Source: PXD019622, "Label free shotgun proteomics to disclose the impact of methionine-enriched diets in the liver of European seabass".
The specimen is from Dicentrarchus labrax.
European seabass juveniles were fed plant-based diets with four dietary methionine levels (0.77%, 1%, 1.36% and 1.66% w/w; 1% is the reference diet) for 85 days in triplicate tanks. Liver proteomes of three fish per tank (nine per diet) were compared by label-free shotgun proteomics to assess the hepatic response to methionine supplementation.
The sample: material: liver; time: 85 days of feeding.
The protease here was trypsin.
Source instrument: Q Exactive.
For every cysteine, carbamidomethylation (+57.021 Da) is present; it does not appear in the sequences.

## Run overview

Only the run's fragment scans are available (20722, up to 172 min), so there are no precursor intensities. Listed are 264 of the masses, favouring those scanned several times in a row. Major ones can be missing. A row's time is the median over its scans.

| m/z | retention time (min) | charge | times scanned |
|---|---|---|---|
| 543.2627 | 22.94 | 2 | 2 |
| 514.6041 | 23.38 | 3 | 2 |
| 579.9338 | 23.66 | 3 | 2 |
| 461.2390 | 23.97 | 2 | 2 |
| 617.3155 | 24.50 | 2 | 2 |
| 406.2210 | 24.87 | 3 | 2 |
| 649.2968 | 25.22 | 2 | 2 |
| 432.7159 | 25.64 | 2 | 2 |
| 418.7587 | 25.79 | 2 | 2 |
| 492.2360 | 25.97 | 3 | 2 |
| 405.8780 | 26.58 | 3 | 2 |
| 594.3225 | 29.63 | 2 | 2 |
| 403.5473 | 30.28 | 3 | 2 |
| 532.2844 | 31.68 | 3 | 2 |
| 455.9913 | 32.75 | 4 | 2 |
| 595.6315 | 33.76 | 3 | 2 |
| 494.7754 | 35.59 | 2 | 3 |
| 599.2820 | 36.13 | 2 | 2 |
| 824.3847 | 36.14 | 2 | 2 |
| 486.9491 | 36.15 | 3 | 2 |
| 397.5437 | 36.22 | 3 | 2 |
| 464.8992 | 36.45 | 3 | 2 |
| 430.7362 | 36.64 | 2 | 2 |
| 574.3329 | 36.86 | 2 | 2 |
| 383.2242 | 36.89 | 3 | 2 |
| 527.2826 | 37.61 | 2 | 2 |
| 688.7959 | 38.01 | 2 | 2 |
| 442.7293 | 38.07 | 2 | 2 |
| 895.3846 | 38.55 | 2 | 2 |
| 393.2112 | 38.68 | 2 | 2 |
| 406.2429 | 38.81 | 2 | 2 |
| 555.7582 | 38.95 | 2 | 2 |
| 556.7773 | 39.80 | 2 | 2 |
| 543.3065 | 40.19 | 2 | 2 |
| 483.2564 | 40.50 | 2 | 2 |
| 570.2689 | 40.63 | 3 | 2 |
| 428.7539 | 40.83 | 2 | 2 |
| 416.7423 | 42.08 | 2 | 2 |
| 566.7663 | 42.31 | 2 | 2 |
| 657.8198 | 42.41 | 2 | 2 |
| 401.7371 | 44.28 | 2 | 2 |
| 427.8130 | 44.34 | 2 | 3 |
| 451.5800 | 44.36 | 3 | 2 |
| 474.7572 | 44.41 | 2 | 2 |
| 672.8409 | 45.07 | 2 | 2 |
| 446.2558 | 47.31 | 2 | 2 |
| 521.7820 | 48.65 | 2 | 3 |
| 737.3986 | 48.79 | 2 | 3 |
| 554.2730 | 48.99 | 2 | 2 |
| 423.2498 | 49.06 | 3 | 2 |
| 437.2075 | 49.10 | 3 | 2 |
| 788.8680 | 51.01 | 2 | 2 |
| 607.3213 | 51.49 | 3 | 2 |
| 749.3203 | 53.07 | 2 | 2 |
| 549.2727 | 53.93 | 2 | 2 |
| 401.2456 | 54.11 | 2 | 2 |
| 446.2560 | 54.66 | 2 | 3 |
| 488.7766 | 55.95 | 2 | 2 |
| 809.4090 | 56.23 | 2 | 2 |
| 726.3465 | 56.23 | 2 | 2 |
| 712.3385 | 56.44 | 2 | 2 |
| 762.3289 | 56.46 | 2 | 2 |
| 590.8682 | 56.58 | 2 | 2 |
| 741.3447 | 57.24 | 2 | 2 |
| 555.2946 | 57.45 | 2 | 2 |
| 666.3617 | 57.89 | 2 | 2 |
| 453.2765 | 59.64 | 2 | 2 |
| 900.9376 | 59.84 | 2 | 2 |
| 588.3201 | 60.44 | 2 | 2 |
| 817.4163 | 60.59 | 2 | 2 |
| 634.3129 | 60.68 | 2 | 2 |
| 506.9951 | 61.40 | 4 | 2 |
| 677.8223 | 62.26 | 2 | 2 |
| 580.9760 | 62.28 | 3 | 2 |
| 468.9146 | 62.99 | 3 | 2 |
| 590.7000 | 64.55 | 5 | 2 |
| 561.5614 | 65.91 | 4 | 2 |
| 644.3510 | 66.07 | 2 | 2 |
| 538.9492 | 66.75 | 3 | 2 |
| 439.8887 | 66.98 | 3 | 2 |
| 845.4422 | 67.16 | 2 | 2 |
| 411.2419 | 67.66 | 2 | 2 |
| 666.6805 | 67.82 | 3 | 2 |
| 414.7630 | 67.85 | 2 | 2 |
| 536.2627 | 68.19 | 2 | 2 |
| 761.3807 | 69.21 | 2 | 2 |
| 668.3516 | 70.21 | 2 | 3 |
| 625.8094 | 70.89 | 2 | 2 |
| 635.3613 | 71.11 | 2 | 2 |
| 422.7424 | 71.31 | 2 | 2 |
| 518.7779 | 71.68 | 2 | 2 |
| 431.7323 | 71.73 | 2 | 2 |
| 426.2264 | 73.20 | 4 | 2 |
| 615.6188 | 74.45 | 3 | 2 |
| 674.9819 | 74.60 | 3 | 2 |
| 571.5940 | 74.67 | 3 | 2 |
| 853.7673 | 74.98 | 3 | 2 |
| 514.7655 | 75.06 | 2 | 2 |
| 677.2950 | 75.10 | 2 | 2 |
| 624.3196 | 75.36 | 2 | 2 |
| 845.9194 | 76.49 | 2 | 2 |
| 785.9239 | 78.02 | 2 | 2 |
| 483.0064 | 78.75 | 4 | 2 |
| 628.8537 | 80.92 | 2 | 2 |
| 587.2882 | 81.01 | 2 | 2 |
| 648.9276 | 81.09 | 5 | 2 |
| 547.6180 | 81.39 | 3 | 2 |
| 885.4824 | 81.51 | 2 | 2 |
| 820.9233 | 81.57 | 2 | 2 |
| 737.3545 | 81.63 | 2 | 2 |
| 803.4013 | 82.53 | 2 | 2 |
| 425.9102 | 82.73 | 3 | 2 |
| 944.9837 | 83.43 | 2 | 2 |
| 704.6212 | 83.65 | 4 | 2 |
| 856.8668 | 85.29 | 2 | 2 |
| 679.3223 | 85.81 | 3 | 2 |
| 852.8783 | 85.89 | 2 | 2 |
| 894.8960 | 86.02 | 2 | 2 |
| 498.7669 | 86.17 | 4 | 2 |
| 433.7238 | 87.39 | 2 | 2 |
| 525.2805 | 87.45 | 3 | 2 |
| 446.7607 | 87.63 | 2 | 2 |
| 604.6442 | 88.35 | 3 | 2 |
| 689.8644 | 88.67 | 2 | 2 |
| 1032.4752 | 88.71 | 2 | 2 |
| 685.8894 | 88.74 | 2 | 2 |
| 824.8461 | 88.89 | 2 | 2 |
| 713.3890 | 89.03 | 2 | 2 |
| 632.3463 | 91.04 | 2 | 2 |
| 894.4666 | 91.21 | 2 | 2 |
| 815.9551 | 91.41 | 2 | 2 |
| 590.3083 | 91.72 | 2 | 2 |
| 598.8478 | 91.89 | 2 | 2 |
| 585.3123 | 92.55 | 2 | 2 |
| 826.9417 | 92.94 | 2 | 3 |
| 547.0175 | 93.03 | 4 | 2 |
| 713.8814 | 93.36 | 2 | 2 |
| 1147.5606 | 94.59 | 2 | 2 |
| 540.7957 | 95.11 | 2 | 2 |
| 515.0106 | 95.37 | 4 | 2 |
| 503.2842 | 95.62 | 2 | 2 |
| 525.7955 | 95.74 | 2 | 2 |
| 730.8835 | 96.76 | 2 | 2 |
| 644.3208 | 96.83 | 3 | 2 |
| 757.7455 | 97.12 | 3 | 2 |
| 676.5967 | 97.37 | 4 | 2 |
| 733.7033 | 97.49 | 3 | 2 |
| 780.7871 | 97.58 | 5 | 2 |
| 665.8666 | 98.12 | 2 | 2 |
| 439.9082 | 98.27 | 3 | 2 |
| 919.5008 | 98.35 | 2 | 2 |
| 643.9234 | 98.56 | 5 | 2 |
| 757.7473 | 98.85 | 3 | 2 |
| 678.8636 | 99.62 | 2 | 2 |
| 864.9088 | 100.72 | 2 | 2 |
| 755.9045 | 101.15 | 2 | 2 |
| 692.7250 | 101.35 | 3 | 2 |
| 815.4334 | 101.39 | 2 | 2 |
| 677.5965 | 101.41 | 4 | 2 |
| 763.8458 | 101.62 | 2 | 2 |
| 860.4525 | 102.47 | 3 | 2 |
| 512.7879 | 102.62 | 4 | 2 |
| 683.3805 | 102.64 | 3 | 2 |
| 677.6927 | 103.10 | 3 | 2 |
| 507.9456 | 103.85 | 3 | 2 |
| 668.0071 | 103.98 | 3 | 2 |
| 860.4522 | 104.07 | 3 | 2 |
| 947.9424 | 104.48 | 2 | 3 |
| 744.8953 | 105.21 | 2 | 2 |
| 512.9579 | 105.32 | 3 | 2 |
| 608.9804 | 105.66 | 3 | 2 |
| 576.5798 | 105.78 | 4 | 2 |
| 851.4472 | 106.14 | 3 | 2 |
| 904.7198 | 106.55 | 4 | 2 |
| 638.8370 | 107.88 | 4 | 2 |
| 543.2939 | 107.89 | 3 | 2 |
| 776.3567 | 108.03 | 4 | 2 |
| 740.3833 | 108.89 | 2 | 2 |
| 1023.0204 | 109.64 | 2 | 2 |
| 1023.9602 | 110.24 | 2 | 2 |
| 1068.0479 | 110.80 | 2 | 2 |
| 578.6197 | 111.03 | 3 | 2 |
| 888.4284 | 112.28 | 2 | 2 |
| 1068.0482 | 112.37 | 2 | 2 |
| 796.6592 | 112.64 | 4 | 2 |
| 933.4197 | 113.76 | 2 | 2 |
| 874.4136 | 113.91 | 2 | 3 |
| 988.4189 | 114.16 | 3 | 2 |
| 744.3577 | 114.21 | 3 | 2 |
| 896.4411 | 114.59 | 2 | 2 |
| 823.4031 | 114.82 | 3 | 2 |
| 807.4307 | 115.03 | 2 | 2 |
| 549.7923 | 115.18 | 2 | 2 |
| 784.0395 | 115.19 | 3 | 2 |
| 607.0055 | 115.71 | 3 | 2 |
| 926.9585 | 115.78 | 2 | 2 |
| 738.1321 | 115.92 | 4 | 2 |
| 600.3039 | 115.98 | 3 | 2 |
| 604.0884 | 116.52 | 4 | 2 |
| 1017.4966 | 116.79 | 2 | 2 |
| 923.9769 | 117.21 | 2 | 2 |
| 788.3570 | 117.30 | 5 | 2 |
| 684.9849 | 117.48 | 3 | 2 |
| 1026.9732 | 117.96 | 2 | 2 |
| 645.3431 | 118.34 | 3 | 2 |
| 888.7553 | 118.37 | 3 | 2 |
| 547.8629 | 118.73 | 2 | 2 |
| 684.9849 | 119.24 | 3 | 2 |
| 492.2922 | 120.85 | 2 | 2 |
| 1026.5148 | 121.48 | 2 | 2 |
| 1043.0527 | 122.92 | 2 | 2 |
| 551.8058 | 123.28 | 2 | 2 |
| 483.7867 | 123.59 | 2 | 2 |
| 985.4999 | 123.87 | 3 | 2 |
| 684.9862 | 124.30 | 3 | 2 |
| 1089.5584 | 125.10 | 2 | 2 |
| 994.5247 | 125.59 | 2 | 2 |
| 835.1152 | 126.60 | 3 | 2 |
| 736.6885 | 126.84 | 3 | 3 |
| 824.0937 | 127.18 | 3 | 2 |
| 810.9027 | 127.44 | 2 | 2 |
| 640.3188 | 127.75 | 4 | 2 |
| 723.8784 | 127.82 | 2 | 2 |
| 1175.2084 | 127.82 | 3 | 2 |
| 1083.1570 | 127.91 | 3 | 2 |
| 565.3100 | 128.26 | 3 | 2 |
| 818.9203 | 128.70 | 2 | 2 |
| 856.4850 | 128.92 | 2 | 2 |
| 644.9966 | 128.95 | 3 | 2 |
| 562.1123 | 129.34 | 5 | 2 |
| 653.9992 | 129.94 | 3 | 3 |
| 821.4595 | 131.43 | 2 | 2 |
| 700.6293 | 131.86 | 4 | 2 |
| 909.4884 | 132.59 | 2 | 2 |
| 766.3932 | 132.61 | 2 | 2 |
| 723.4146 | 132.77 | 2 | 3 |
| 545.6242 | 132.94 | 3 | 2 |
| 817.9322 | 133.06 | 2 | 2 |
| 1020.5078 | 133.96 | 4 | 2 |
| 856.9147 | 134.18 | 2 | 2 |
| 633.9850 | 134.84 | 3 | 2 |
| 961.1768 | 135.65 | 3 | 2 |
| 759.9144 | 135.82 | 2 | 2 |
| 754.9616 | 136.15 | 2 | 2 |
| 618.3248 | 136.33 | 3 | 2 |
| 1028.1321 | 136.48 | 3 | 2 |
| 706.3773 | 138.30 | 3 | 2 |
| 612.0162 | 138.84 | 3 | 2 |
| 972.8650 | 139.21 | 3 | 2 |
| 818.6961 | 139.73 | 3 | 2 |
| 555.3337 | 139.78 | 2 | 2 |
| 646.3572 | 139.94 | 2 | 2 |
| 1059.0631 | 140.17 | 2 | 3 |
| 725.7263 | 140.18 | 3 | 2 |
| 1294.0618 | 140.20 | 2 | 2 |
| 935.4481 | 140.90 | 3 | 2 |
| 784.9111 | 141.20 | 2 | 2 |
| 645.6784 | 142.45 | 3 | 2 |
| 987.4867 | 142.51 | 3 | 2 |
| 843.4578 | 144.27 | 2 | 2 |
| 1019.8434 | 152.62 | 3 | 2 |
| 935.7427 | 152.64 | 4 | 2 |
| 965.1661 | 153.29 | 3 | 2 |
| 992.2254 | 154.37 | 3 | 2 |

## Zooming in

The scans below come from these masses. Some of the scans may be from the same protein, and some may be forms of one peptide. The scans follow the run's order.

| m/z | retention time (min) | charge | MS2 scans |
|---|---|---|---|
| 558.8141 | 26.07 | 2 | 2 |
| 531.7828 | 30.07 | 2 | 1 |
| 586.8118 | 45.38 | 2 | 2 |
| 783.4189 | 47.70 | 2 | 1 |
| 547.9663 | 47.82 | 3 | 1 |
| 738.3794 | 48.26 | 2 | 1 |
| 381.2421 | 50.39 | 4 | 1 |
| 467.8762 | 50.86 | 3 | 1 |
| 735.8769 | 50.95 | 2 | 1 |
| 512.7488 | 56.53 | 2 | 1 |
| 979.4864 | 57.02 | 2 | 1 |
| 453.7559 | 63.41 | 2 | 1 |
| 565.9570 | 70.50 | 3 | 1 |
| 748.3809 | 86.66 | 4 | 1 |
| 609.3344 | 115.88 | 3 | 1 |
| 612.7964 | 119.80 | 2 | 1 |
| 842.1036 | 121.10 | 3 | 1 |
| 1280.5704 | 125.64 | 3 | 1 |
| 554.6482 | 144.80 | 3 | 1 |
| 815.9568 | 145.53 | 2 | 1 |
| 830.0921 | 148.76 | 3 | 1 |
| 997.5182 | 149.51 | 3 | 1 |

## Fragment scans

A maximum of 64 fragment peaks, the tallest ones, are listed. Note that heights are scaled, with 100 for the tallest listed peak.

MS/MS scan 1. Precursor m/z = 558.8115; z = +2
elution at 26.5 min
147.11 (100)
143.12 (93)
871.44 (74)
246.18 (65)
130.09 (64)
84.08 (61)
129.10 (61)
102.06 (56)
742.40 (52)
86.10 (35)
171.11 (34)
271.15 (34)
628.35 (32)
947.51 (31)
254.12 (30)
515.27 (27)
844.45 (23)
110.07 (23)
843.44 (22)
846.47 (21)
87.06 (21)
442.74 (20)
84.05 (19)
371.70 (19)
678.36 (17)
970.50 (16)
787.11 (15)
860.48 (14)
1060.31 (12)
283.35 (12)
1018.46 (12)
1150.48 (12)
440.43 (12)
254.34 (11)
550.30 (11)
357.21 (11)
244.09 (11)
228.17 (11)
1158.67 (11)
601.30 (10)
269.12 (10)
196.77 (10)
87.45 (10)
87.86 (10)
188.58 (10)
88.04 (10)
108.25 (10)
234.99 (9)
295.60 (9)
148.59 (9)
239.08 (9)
Proposed sequence: NRPFINEVK, 99%
Source protein: Cholesterol 24-hydroxylase (LOC127367917, A0A8C4HU88)
Peak assignments: 147.11 y1; 871.44 b7; 246.18 y2; 130.09 y1-NH3; 84.08 Imm-K-NH3; 129.10 y1-H2O; 102.06 Imm-E; 742.40 b6; 86.10 Imm-L/I; 271.15 b2; 628.35 b5; 254.12 b2-NH3; 515.27 b4; 844.45 a7 13C; 843.44 a7; 846.47 y7; 87.06 a1; 84.05 Imm-E-H2O; 371.70 b6++; 970.50 b8; 550.30 p-NH3++; 357.21 y3-H2O; 244.09 int(NE); 228.17 y2-H2O; 601.30 int(PFINE)

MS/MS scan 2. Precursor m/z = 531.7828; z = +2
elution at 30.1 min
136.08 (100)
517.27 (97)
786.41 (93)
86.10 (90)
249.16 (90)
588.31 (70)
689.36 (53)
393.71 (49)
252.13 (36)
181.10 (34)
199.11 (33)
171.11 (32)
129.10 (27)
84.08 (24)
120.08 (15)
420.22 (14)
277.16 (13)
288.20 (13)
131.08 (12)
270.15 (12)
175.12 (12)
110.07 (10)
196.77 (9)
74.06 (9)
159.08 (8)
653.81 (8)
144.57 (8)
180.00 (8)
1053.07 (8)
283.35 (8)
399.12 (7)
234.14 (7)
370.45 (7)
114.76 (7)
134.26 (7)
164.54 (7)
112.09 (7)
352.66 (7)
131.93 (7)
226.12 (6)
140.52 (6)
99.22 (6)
Proposed sequence: IYPTAPGTSR, 99%
Source protein: Cholesterol 24-hydroxylase (LOC127367917, A0A8C4HU88)
Peak assignments: 136.08 Imm-Y; 517.27 y5; 786.41 y8; 86.10 Imm-L/I; 249.16 a2; 588.31 y6; 689.36 y7; 393.71 y8++; 252.13 int(PTA-H2O); 181.10 int(PT-H2O); 199.11 int(PT); 171.11 int(PT-CO); 420.22 y4; 277.16 b2; 131.08 int(GT-CO); 270.15 int(PTA); 175.12 y1; 74.06 Imm-T; 159.08 int(GT); 112.09 Imm-R-NH3; 226.12 int(APG)

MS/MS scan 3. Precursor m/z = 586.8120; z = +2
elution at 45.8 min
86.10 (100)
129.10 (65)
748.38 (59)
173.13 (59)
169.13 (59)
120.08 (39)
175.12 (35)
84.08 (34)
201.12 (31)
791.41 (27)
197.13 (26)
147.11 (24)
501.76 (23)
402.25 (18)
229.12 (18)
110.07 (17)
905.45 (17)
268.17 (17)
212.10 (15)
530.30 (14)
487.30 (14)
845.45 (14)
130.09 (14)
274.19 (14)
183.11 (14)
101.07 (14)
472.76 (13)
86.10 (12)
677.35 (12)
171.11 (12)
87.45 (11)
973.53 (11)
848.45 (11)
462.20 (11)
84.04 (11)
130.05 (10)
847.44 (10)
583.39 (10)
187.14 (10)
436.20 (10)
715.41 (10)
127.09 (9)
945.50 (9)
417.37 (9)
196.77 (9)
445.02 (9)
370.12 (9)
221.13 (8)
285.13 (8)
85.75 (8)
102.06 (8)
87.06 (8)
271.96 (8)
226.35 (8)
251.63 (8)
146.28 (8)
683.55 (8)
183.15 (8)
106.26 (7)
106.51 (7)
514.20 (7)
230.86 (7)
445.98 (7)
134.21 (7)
Proposed sequence: LGPNNFQQVR, 99%
Source protein: Collagen alpha-2(VI) chain (LOC127365708, A0A8C4HKA0)
Peak assignments: 86.10 Imm-L/I; 120.08 Imm-F; 175.12 y1; 791.41 y6; 501.76 y8++; 402.25 y3; 905.45 y7; 268.17 b3; 530.30 y4; 274.19 y2; 101.07 Imm-Q; 171.11 b2; 84.04 Imm-Q-NH3; 87.06 Imm-N

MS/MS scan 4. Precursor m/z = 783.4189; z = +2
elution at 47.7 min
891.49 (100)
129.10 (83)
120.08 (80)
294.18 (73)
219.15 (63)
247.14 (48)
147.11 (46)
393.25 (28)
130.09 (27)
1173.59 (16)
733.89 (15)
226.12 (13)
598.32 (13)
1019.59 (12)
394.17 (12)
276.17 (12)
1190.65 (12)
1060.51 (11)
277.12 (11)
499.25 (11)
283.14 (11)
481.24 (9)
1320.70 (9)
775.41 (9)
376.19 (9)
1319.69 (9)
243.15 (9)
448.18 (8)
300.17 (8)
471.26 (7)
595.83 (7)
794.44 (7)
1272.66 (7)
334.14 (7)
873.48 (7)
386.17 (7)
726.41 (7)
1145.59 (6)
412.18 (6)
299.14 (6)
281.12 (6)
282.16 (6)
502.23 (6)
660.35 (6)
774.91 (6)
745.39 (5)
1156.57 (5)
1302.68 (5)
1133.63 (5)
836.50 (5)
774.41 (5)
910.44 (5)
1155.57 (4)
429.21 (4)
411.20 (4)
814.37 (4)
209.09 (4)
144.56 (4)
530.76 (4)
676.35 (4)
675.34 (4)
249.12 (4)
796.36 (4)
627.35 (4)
Proposed sequence: VFEGNKPSNSIVFK, 99%
Source protein: Glucose-6-phosphate isomerase (gpia, A0A8C4GXS2)
Peak assignments: 891.49 y8; 129.10 y1-H2O; 120.08 Imm-F; 294.18 y2; 219.15 a2; 247.14 b2; 147.11 y1; 393.25 y3; 130.09 y1-NH3; 1173.59 b11; 733.89 y13++; 598.32 int(PSNSIV); 1019.59 y9; 276.17 y2-H2O; 1190.65 y11; 1060.51 b10; 277.12 int(FE); 499.25 int(PSNSI); 1320.70 y12 13C; 376.19 b3; 1319.69 y12; 243.15 int(NK); 448.18 int(FEGN); 300.17 int(GNK); 595.83 y11++; 794.44 y7; 1272.66 b12; 334.14 int(FEG); 873.48 y8-H2O; 386.17 int(PSNS); 1145.59 a11; 299.14 int(PSN); 281.12 int(PSN-H2O); 660.35 y12++; 774.91 p-NH3++; 1156.57 b11-NH3; 1302.68 y12-NH3; 1133.63 y10; 774.41 p-H2O++; 1155.57 b11-H2O; 429.21 int(EGNK); 530.76 b10++; 675.34 b6; 249.12 int(FE-CO)

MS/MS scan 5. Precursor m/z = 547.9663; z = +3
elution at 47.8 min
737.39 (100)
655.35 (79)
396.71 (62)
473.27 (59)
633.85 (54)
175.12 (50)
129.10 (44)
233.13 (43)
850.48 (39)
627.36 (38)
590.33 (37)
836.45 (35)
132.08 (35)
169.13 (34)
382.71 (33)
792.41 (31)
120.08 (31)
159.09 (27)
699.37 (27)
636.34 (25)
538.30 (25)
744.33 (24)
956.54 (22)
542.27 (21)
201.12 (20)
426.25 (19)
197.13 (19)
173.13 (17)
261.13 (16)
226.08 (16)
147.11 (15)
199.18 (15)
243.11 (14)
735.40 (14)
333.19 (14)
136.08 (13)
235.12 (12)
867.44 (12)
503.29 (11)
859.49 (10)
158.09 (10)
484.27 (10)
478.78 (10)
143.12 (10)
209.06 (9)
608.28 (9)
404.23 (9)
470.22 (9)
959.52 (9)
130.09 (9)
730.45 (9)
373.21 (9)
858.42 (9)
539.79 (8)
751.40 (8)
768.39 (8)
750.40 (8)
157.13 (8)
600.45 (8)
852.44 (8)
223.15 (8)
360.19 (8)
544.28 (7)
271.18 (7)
Proposed sequence: AREQGIHIFSVAASR, 99%
Source protein: Collagen alpha-2(VI) chain (LOC127365708, A0A8C4HKA0)
Peak assignments: 737.39 y7; 655.35 b6; 396.71 b7++; 175.12 y1; 850.48 y8; 627.36 a6; 590.33 y6; 792.41 b7; 120.08 Imm-F; 699.37 y13-NH3++; 542.27 b5; 333.19 y3; 503.29 y5; 158.09 y1-NH3; 404.23 y4; 360.19 y7-H2O++

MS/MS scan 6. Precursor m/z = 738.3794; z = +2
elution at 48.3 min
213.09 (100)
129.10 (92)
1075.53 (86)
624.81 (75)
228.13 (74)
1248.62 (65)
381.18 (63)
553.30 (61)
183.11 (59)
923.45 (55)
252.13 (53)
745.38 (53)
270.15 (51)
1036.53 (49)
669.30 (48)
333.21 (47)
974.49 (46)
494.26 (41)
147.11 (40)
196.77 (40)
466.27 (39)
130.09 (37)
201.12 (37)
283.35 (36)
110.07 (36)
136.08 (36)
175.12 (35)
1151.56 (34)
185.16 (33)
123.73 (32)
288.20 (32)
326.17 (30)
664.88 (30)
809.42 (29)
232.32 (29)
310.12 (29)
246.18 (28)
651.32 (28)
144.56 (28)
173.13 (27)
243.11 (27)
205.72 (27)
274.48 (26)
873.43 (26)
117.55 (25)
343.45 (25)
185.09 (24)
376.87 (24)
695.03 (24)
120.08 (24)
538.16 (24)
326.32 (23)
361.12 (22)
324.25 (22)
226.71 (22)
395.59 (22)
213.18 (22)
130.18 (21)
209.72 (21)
Proposed sequence: INPDLNQQGYSVK, 99%
Source protein: mitogen-activated protein kinase kinase (LOC127356502, A0A8C4HI07)
Peak assignments: 129.10 y1-H2O; 624.81 y11++; 228.13 b2; 1248.62 y11; 553.30 b5; 923.45 b8; 1036.53 y9; 333.21 y3; 147.11 y1; 130.09 y1-NH3; 136.08 Imm-Y; 1151.56 y10; 326.17 int(PDL); 809.42 y7; 246.18 y2

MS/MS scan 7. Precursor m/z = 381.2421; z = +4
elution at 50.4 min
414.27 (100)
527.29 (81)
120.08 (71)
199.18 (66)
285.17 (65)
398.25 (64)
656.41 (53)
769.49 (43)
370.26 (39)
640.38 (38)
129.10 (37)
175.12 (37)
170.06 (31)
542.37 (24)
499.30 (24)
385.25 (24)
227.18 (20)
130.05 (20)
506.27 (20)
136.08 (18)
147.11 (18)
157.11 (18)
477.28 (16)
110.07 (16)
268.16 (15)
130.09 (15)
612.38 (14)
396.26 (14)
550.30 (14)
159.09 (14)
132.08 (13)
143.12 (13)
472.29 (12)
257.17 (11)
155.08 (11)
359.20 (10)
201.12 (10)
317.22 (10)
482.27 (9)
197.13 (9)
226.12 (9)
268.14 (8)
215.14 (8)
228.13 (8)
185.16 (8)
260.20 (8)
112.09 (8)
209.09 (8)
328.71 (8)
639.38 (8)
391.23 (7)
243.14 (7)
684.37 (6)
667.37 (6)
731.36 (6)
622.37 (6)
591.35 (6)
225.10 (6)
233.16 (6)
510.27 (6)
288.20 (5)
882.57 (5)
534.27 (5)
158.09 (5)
Proposed sequence: RQLELLLNKPGLK, 50% / RQLELILNKPGLK, 50%
I/L variants: identical fragment masses.
Source protein: NADP-dependent oxidoreductase domain-containing protein (LOC127353522, A0A8C4NWF5)
Peak assignments (best match): 414.27 y4; 527.29 b4; 199.18 int(LL-CO); 285.17 b2; 398.25 b3; 656.41 y6; 769.49 y7; 370.26 a3; 640.38 b5; 129.10 y1-H2O; 542.37 y5; 499.30 a4; 385.25 y7++; 227.18 int(LL); 147.11 y1; 268.16 int(PGL); 130.09 y1-NH3; 612.38 a5; 396.26 y4-H2O; 257.17 y7+++; 155.08 int(PG); 317.22 y3; 268.14 b2-NH3; 228.13 int(LN); 260.20 y2; 112.09 Imm-R-NH3; 328.71 y6++; 639.38 y6-NH3; 243.14 int(NK); 622.37 b5-H2O; 510.27 b4-NH3; 882.57 y8

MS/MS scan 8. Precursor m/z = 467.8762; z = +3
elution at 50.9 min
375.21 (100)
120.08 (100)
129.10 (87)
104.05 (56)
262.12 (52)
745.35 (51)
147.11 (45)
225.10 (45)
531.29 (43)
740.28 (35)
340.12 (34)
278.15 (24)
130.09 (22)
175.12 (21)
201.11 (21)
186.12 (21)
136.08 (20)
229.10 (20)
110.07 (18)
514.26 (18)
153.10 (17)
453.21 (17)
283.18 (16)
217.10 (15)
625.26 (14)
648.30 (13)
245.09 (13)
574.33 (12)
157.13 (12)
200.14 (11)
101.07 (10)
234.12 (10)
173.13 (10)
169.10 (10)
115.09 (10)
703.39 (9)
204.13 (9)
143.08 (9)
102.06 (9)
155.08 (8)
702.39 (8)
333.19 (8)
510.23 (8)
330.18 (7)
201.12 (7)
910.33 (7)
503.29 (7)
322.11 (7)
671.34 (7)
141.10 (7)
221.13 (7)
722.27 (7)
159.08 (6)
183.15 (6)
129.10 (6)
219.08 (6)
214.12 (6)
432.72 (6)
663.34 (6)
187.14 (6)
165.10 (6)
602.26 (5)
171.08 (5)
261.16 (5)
Proposed sequence: SHDLGDDMGVPMK, 99%
Source protein: Solute carrier family 38 member 3b (slc38a3b, A0A8C4IA67)
Peak assignments: 375.21 y3; 129.10 y1-H2O; 104.05 Imm-M; 147.11 y1; 225.10 b2; 531.29 y5; 740.28 b7; 340.12 b3; 278.15 y2; 130.09 y1-NH3; 201.11 int(PM-CO); 229.10 int(PM); 110.07 Imm-H; 514.26 y5-NH3; 453.21 b4; 625.26 b6; 510.23 b5; 910.33 b9-H2O; 322.11 b3-H2O; 722.27 b7-H2O

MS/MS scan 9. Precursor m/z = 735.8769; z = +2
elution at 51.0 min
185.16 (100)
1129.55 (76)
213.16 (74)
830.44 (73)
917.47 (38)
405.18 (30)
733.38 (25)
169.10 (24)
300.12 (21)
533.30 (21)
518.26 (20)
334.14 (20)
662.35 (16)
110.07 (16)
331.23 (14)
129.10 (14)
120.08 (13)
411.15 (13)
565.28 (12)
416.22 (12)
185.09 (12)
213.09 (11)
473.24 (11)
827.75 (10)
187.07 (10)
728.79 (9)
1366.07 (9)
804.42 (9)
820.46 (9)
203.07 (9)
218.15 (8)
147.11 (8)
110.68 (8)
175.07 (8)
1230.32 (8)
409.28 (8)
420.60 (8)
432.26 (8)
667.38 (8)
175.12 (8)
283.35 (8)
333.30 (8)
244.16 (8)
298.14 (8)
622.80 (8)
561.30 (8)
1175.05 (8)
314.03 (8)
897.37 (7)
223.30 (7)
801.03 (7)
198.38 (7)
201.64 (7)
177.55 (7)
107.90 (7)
Proposed sequence: LVEPDSPAETSGLR, 99%
Source protein: Na(+)/H(+) exchange regulatory cofactor NHE-RF1 (nherf1b, A0A8P4GE43)
Peak assignments: 185.16 a2; 1129.55 y11; 213.16 b2; 830.44 y8; 917.47 y9; 733.38 y7; 169.10 int(PA); 300.12 int(PDS); 533.30 y5; 662.35 y6; 565.28 y11++; 185.09 int(SP); 213.09 int(PD); 203.07 int(DS); 175.07 int(DS-CO); 432.26 y4; 175.12 y1; 298.14 int(PAE)

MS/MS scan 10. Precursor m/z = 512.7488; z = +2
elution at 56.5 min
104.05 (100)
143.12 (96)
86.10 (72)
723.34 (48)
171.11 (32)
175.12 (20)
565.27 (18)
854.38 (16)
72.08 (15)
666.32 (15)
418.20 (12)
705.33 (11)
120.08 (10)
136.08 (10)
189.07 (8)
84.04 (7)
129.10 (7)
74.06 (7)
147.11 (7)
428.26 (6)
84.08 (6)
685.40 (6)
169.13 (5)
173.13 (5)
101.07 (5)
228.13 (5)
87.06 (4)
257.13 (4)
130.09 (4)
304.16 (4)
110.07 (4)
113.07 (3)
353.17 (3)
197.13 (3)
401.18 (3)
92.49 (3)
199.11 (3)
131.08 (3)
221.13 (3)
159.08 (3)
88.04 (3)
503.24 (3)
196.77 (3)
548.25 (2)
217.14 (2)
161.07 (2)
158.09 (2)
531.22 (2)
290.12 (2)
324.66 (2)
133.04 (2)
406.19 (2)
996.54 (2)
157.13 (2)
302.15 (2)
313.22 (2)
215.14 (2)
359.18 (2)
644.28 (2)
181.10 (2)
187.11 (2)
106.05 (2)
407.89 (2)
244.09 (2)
Proposed sequence: GLMGTFNER, 99%
Source protein: Cholesterol 24-hydroxylase (LOC127367917, A0A8C4HU88)
Peak assignments: 104.05 Imm-M; 143.12 a2; 86.10 Imm-L/I; 723.34 y6; 171.11 b2; 175.12 y1; 565.27 y4; 854.38 y7; 666.32 y5; 418.20 y3; 705.33 y6-H2O; 120.08 Imm-F; 189.07 int(MG); 84.04 Imm-E-H2O; 74.06 Imm-T; 87.06 Imm-N; 304.16 y2; 353.17 y6-H2O++; 401.18 y3-NH3; 131.08 int(GT-CO); 159.08 int(GT); 548.25 y4-NH3; 161.07 int(MG-CO); 158.09 y1-NH3; 290.12 int(MGT); 324.66 y5-H2O++; 302.15 b3; 359.18 b4; 244.09 int(NE)

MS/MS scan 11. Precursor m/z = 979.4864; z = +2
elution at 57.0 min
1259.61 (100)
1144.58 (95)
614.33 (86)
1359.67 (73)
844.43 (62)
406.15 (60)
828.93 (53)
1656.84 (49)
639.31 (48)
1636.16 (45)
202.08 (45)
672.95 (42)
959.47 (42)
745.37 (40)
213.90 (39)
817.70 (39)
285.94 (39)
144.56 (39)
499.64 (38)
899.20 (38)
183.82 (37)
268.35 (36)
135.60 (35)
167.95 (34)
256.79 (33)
Proposed sequence: SNTPTVVDGKDVMPEVNR, 90%
Source protein: Glucose-6-phosphate isomerase (gpia, A0A8C4GXS2)
Peak assignments: 1259.61 y11; 1144.58 y10; 614.33 y5; 844.43 y7; 202.08 b2; 959.47 y8; 745.37 y6

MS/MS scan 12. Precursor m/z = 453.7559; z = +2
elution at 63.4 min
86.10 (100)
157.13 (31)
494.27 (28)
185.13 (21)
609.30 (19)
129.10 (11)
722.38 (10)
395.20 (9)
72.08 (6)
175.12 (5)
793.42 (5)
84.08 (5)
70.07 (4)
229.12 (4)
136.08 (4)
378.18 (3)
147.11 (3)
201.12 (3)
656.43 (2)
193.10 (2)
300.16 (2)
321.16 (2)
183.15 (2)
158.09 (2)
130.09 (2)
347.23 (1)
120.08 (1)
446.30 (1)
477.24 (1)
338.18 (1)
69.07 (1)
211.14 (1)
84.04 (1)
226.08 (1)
Proposed sequence: LAIDVGYR, 99%
Source protein: NADP-dependent oxidoreductase domain-containing protein (LOC127353522, A0A8C4NWF5)
Peak assignments: 86.10 Imm-L/I; 157.13 a2; 494.27 y4; 185.13 b2; 609.30 y5; 722.38 y6; 395.20 y3; 72.08 Imm-V; 175.12 y1; 793.42 y7; 229.12 int(ID); 136.08 Imm-Y; 378.18 y3-NH3; 201.12 int(ID-CO); 300.16 int(AID); 321.16 y2-NH3; 158.09 y1-NH3; 477.24 y4-NH3; 338.18 y2

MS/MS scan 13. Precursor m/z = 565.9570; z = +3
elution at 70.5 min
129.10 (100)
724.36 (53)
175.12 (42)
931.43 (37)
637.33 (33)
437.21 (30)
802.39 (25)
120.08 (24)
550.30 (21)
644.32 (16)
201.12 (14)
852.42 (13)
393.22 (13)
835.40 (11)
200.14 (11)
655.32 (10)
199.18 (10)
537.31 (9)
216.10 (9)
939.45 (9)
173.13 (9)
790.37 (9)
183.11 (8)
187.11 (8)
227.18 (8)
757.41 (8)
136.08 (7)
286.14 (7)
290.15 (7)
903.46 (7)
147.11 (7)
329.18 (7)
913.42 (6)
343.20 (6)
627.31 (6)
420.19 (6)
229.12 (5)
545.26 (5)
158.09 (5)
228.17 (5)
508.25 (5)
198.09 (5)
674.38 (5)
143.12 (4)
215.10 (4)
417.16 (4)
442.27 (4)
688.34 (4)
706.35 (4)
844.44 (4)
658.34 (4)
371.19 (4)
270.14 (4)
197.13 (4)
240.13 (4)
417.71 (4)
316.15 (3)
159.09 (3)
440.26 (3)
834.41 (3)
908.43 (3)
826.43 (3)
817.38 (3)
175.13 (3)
Proposed sequence: VKDVSDLSQSSLFDR, 98%
Source protein: Collagen alpha-2(VI) chain (LOC127365708, A0A8C4HKA0)
Peak assignments: 724.36 y6; 175.12 y1; 637.33 y5; 437.21 y3; 120.08 Imm-F; 550.30 y4; 644.32 b6; 201.12 int(LS); 852.42 y7; 835.40 y7-NH3; 216.10 int(SQ); 939.45 y8; 173.13 int(LS-CO); 183.11 int(LS-H2O); 187.11 int(VS); 757.41 b7; 290.15 y2; 329.18 int(LSQ); 343.20 b3; 420.19 y3-NH3; 229.12 int(DL); 158.09 y1-NH3; 228.17 b2; 198.09 int(SQ-H2O); 215.10 int(DV); 417.16 int(DVSD); 442.27 b4; 706.35 y6-H2O; 844.44 b8; 417.71 y7-H2O++; 316.15 int(SDL); 834.41 y7-H2O; 826.43 b8-H2O

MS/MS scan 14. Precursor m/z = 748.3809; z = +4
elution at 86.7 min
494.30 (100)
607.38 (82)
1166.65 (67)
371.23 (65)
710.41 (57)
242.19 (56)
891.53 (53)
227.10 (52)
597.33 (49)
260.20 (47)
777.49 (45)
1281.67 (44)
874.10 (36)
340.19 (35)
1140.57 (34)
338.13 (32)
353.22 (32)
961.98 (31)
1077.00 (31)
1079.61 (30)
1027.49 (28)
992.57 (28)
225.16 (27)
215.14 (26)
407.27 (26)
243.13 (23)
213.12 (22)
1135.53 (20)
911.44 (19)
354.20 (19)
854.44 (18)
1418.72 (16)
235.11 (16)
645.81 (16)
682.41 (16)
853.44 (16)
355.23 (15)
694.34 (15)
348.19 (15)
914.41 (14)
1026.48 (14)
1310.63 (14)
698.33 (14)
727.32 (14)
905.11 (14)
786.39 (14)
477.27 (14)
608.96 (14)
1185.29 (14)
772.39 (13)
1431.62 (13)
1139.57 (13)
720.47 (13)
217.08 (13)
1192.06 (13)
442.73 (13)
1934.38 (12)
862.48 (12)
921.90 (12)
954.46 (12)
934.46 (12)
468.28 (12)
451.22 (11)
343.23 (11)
Proposed sequence: KIEPELKDDSEVTSHDSSTNGLISFLK selected as M+1, 99%
Source protein: Glucose-6-phosphate isomerase (gpia, A0A8C4GXS2)
Peak assignments: 494.30 y4; 607.38 y5; 1166.65 y11; 371.23 b3; 710.41 b6; 242.19 b2; 891.53 y8; 227.10 int(EP); 597.33 b5; 260.20 y2; 777.49 y7; 1281.67 y12; 340.19 int(IEP); 353.22 b3-H2O; 1079.61 y10; 992.57 y9; 225.16 b2-NH3; 215.14 int(IE-CO); 407.27 y3; 243.13 int(IE); 1135.53 b21++; 354.20 b3-NH3; 1418.72 y13; 235.11 int(SF); 682.41 a6; 853.44 y16++; 348.19 int(ISF); 786.39 b14++; 477.27 b8++; 720.47 y6; 217.08 int(SE); 1192.06 b22++; 954.46 y26+++; 468.28 b4; 343.23 a3

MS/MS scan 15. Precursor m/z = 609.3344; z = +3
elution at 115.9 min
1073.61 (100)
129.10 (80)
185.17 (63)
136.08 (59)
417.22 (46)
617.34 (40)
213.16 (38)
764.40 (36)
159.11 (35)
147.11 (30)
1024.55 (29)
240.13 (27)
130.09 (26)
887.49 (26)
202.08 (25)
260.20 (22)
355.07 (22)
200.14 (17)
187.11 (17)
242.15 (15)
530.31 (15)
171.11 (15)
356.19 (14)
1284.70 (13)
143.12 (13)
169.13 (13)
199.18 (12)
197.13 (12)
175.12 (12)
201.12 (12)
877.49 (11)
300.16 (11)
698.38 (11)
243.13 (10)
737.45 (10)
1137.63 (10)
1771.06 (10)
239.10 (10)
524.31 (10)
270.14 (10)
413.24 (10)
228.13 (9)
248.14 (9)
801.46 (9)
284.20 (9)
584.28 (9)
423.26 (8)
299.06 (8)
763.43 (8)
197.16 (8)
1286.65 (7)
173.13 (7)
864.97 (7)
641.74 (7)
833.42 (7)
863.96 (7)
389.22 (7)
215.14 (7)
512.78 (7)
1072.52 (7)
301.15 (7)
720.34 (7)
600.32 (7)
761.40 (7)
Proposed sequence: VSNLQFLHSYLTYIK, 99%
Source protein: Signal recognition particle subunit SRP68 (srp68, A0A8C4HVI8)
Peak assignments: 129.10 y1-H2O; 136.08 Imm-Y; 159.11 a2; 147.11 y1; 1024.55 y8; 130.09 y1-NH3; 887.49 y7; 260.20 y2; 187.11 b2; 356.19 int(NLQ); 1284.70 y10; 698.38 y11-NH3++; 1137.63 y9; 524.31 y4; 423.26 y3; 763.43 y12++; 863.96 y14++; 389.22 int(LQF); 512.78 y8++; 301.15 b3
Probably co-isolated: VLIGLEKPVLFSLGQGR (3+, m/z 609.37): 175.12 y1; 213.16 b2; 417.22 y4; 530.31 y5; 617.34 y6; 764.40 y7; 877.49 y8; 1073.61 y10

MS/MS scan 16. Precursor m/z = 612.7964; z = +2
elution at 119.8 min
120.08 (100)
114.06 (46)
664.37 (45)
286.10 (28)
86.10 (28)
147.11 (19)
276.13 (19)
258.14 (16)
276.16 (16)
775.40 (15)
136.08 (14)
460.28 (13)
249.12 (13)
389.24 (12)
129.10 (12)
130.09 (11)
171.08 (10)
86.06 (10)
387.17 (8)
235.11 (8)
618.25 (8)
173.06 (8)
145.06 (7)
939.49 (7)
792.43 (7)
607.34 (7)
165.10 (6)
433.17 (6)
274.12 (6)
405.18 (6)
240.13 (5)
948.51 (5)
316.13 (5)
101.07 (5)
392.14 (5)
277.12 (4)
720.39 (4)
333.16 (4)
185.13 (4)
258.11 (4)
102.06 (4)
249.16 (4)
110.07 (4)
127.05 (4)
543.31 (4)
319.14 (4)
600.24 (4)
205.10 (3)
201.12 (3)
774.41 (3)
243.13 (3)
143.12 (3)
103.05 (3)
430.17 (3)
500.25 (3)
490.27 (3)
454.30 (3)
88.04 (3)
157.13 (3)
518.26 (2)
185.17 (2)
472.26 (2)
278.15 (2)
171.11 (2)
Proposed sequence: [Acetyl]-AGDFQGFALEK, 99%
Source protein: Metadherin a (A0A8C4HU69)
Peak assignments: 120.08 Imm-F; 114.06 b1; 664.37 y6; 286.10 b3; 86.10 Imm-L/I; 147.11 y1; 276.13 int(FQ); 258.14 y2-H2O; 276.16 y2; 775.40 y7-NH3; 460.28 y4; 389.24 y3; 129.10 y1-H2O; 130.09 y1-NH3; 171.08 b2; 86.06 a1; 618.25 b6; 173.06 int(GD); 145.06 int(GD-CO); 939.49 y8; 792.43 y7; 607.34 y5; 433.17 b4; 405.18 a4; 101.07 Imm-Q; 333.16 int(FQG); 185.13 int(AL); 258.11 a3; 102.06 Imm-E; 600.24 b6-H2O; 205.10 int(GF); 774.41 y7-H2O; 243.13 int(LE); 88.04 Imm-D; 157.13 int(AL-CO)

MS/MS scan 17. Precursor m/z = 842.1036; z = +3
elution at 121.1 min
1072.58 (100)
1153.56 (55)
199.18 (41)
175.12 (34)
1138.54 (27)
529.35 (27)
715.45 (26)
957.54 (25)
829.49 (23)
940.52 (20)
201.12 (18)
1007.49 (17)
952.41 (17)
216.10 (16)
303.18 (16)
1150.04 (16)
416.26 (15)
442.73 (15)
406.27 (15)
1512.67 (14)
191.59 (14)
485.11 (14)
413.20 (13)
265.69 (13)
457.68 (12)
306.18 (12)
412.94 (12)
Proposed sequence: ILNTHMDSLQWIDQNSVLLQR, 99%
Source protein: Nuclear pore glycoprotein p62 (nup62l, A0A8C4IXD2)
Peak assignments: 1072.58 y9; 1153.56 b10; 199.18 a2; 175.12 y1; 529.35 y4; 715.45 y6; 957.54 y8; 829.49 y7; 940.52 y8-NH3; 201.12 int(SL); 1007.49 b9-H2O; 216.10 int(NT); 303.18 y2; 416.26 y3; 413.20 b7++

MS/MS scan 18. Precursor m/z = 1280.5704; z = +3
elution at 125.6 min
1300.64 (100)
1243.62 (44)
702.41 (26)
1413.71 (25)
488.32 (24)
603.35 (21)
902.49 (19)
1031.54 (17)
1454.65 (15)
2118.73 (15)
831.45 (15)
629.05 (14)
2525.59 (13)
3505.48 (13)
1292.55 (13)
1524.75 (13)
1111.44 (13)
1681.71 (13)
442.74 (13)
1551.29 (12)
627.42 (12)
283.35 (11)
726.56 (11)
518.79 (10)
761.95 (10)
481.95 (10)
Proposed sequence: VDVDEYDENKFVDEEDGGENQLGPDEAEVDSLIR, 90%
Source protein: Actin-related protein 2/3 complex subunit 5 (A0A8C4D8L2)
Peak assignments: 1300.64 y12; 1243.62 y11; 702.41 y6; 488.32 y4; 603.35 y5; 902.49 y8; 1031.54 y9; 831.45 y7; 1524.75 y14-NH3; 442.74 y8-H2O++

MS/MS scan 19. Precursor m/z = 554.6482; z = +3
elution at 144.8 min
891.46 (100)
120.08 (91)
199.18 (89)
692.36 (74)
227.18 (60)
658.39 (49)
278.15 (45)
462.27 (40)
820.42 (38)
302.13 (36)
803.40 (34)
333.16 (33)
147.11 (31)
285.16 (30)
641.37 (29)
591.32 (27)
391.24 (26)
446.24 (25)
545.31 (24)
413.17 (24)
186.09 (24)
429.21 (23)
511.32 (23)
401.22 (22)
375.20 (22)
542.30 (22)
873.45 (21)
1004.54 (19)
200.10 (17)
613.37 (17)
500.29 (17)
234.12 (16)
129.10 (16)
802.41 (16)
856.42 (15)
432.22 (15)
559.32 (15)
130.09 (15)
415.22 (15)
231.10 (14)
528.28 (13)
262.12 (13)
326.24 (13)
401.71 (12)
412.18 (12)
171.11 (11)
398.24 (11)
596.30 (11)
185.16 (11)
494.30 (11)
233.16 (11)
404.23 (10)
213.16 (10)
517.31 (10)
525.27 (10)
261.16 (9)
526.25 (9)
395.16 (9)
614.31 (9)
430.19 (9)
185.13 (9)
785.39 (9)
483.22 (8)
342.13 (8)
Proposed sequence: ILVANFLAQTEALMK, 99%
Source protein: Glucose-6-phosphate isomerase (gpia, A0A8C4GXS2)
Peak assignments: 891.46 y8; 120.08 Imm-F; 199.18 a2; 692.36 y6; 227.18 b2; 658.39 b6; 278.15 y2; 462.27 y4; 820.42 y7; 302.13 int(TEA); 803.40 y7-NH3; 333.16 int(ANF); 147.11 y1; 285.16 int(VAN); 641.37 b6-NH3; 591.32 y5; 391.24 y3; 446.24 int(ANFL); 186.09 int(AN); 511.32 b5; 375.20 int(NFL); 873.45 y8-H2O; 1004.54 y9; 200.10 int(AQ); 234.12 int(NF-CO); 129.10 y1-H2O; 802.41 y7-H2O; 432.22 int(VANF); 130.09 y1-NH3; 415.22 int(TEAL); 231.10 int(TE); 262.12 int(NF); 326.24 b3; 401.71 y7-H2O++; 171.11 int(VA); 398.24 int(LVAN); 185.16 int(LV-CO); 494.30 b5-NH3; 233.16 int(FL-CO); 213.16 int(LV); 261.16 int(FL); 430.19 int(AQTE); 185.13 int(LA)

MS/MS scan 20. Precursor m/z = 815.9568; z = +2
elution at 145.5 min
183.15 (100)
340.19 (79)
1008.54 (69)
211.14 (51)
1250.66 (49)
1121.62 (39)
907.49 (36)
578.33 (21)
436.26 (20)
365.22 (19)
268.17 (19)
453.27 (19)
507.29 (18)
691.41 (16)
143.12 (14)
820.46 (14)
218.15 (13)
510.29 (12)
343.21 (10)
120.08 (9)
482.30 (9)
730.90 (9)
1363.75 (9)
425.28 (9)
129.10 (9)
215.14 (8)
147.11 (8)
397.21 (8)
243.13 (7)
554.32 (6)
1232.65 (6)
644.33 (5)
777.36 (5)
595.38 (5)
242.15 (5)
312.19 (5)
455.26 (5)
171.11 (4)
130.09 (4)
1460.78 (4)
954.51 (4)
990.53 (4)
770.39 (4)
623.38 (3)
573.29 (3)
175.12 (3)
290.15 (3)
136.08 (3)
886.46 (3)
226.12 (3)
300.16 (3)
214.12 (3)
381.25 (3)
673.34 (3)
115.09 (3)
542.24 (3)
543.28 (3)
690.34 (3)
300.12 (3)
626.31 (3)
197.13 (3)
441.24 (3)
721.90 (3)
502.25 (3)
Proposed sequence: GLPIEITSEIAAAFAK, 99%
Source protein: Si:ch73-334d15.1 (LOC127373457, A0A8C4ET90)
Peak assignments: 183.15 int(LP-CO); 340.19 int(PIE); 1008.54 y10; 211.14 int(LP); 1250.66 y12; 1121.62 y11; 907.49 y9; 578.33 y6; 436.26 y4; 365.22 y3; 268.17 b3; 453.27 int(LPIE); 507.29 y5; 691.41 y7; 143.12 a2; 820.46 y8; 218.15 y2; 510.29 b5; 120.08 Imm-F; 482.30 a5; 730.90 y14++; 1363.75 y13; 129.10 y1-H2O; 215.14 int(IT); 147.11 y1; 243.13 int(IE); 554.32 int(PIEIT); 1232.65 y12-H2O; 595.38 a6; 171.11 b2; 130.09 y1-NH3; 990.53 y10-H2O; 623.38 b6; 290.15 int(AAF); 214.12 int(AAA); 381.25 b4; 197.13 int(IT-H2O); 721.90 y14-H2O++

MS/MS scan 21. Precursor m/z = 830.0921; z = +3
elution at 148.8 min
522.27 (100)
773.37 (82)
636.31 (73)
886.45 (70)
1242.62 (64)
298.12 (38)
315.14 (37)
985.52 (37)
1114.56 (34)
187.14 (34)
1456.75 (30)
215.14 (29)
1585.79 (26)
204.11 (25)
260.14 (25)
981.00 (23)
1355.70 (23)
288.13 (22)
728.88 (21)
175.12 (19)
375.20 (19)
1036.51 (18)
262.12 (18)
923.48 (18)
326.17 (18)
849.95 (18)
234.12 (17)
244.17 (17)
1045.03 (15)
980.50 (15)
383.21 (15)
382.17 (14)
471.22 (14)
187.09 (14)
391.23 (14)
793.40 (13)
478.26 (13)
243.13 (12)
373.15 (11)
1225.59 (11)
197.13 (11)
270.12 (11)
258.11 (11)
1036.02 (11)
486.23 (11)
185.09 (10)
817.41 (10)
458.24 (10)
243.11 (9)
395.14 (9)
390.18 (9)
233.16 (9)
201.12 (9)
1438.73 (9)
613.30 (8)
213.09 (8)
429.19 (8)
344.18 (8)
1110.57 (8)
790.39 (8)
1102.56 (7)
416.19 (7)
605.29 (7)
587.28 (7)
Proposed sequence: ITWQNFLETIQEVLHNPSYR, 99%
Source protein: Si:ch73-334d15.1 (LOC127373457, A0A8C4ET90)
Peak assignments: 522.27 y4; 773.37 y6; 636.31 y5; 886.45 y7; 1242.62 y10; 315.14 int(WQ); 985.52 y8; 1114.56 y9; 187.14 a2; 1456.75 y12; 215.14 b2; 1585.79 y13; 260.14 int(TW-CO); 981.00 y16++ 13C; 1355.70 y11; 288.13 int(TW); 728.88 y12++; 175.12 y1; 375.20 int(NFL); 1036.51 y17-NH3++ 13C; 262.12 int(NF); 923.48 y15++; 326.17 int(LET-H2O); 849.95 y14++; 234.12 int(NF-CO); 980.50 y16++; 383.21 b3-H2O; 793.40 y13++; 243.13 int(LE); 1225.59 y10-NH3; 197.13 b2-H2O; 270.12 int(TW-H2O); 258.11 int(QE); 1036.02 y17-NH3++; 185.09 int(PS); 243.11 int(QN); 390.18 int(QNF); 1438.73 y12-H2O; 613.30 y10-NH3++; 429.19 int(WQN); 344.18 int(LET); 790.39 b6; 416.19 int(TWQ)

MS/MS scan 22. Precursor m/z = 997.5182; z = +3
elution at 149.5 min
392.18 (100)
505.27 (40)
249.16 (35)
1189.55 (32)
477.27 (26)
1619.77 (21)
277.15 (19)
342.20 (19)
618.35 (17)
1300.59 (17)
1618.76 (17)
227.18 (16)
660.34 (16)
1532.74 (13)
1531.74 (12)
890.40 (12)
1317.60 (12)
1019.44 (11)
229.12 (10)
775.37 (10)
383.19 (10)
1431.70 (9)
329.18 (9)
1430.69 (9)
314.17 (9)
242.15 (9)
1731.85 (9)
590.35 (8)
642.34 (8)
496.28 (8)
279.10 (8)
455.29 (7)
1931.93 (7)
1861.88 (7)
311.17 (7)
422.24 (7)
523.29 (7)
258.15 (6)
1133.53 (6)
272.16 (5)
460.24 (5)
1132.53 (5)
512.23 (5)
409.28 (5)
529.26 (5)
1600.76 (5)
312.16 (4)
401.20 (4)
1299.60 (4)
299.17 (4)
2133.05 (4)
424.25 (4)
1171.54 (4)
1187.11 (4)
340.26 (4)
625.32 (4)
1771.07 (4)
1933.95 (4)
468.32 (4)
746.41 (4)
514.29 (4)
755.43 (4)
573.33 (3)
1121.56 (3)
Proposed sequence: LYDIILQSLAELSTLQGLEDDHTFQK, 99%
Source protein: Signal recognition particle subunit SRP68 (srp68, A0A8C4HVI8)
Peak assignments: 392.18 b3; 505.27 b4; 249.16 a2; 1189.55 y10; 477.27 a4; 1619.77 y14 13C; 277.15 b2; 342.20 int(DII); 618.35 b5; 1300.59 y11-NH3; 1618.76 y14; 227.18 int(II); 660.34 y5; 1532.74 y13 13C; 1531.74 y13; 890.40 y7; 1317.60 y11; 1019.44 y8; 229.12 int(DI); 775.37 y6; 1431.70 y12 13C; 329.18 int(LQS); 1430.69 y12; 314.17 int(LAE); 242.15 int(LQ); 1731.85 y15; 590.35 a5; 279.10 int(YD); 455.29 int(DIIL); 1931.93 y17; 311.17 int(LQS-H2O); 422.24 y3; 523.29 y4; 258.15 y2-NH3; 1133.53 y9 13C; 272.16 int(SLA); 1132.53 y9; 1600.76 y14-H2O; 401.20 int(SLAE); 1299.60 y11-H2O; 299.17 int(LQG); 1171.54 y10-H2O; 1187.11 y21++; 340.26 int(IIL); 468.32 int(IILQ); 1121.56 y20-H2O++

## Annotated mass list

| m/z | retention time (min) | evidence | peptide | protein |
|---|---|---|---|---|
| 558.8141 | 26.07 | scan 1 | NRPFINEVK | Cholesterol 24-hydroxylase (A0A8C4HU88) |
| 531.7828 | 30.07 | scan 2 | IYPTAPGTSR | Cholesterol 24-hydroxylase (A0A8C4HU88) |
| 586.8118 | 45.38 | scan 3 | LGPNNFQQVR | Collagen alpha-2(VI) chain (A0A8C4HKA0) |
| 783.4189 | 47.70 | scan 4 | VFEGNKPSNSIVFK | gpia |
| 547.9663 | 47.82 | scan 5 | AREQGIHIFSVAASR | Collagen alpha-2(VI) chain (A0A8C4HKA0) |
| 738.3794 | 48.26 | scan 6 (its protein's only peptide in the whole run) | INPDLNQQGYSVK | mitogen-activated protein kinase kinase (A0A8C4HI07) (rests on one peptide) |
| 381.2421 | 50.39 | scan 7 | RQLELLLNKPGLK (I or L uncertain) | NADP-dependent oxidoreductase domain-containing protein (A0A8C4NWF5) |
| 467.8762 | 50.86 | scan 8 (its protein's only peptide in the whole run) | SHDLGDDMGVPMK | slc38a3b (rests on one peptide) |
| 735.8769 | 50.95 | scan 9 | LVEPDSPAETSGLR | nherf1b |
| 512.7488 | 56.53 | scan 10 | GLMGTFNER | Cholesterol 24-hydroxylase (A0A8C4HU88) |
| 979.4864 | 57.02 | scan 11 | SNTPTVVDGKDVMPEVNR | gpia |
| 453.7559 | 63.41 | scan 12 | LAIDVGYR | NADP-dependent oxidoreductase domain-containing protein (A0A8C4NWF5) |
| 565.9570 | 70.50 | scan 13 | VKDVSDLSQSSLFDR | Collagen alpha-2(VI) chain (A0A8C4HKA0) |
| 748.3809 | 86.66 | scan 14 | KIEPELKDDSEVTSHDSSTNGLISFLK selected as M+1 | gpia |
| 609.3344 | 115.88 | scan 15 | VSNLQFLHSYLTYIK | srp68 |
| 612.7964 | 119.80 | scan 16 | [Acetyl]-AGDFQGFALEK | Metadherin a (A0A8C4HU69) |
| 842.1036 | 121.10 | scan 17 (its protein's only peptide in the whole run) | ILNTHMDSLQWIDQNSVLLQR | nup62l (rests on one peptide) |
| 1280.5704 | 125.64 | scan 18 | VDVDEYDENKFVDEEDGGENQLGPDEAEVDSLIR | Actin-related protein 2/3 complex subunit 5 (A0A8C4D8L2) |
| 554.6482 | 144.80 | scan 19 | ILVANFLAQTEALMK | gpia |
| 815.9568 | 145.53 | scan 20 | GLPIEITSEIAAAFAK | Si:ch73-334d15.1 (A0A8C4ET90) |
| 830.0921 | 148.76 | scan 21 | ITWQNFLETIQEVLHNPSYR | Si:ch73-334d15.1 (A0A8C4ET90) |
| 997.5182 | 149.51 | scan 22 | LYDIILQSLAELSTLQGLEDDHTFQK | srp68 |

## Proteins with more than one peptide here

- Scans 1, 2 and 10: 3 peptides of Cholesterol 24-hydroxylase (LOC127367917, A0A8C4HU88). These scans cover residues 161-169, 245-253 and 378-387 of its 507 residues.
- Scans 3, 5 and 13: 3 peptides of Collagen alpha-2(VI) chain (LOC127365708, A0A8C4HKA0). These scans cover residues 193-207, 858-867 and 1014-1028 of its 1034 residues.
- Scans 4, 11, 14 and 19: 4 peptides of Glucose-6-phosphate isomerase (gpia, A0A8C4GXS2). These scans cover residues 106-123, 423-437, 466-479 and 523-549 of its 553 residues.
- Scans 7 and 12: 2 peptides of NADP-dependent oxidoreductase domain-containing protein (LOC127353522, A0A8C4NWF5). These scans cover residues 43-50 and 174-186 of its 341 residues.
- Scans 15 and 22: 2 peptides of Signal recognition particle subunit SRP68 (srp68, A0A8C4HVI8). These scans cover residues 340-354 and 393-418 of its 592 residues.
- Scans 20 and 21: 2 peptides of Si:ch73-334d15.1 (LOC127373457, A0A8C4ET90). These scans cover residues 338-353 and 443-462 of its 551 residues.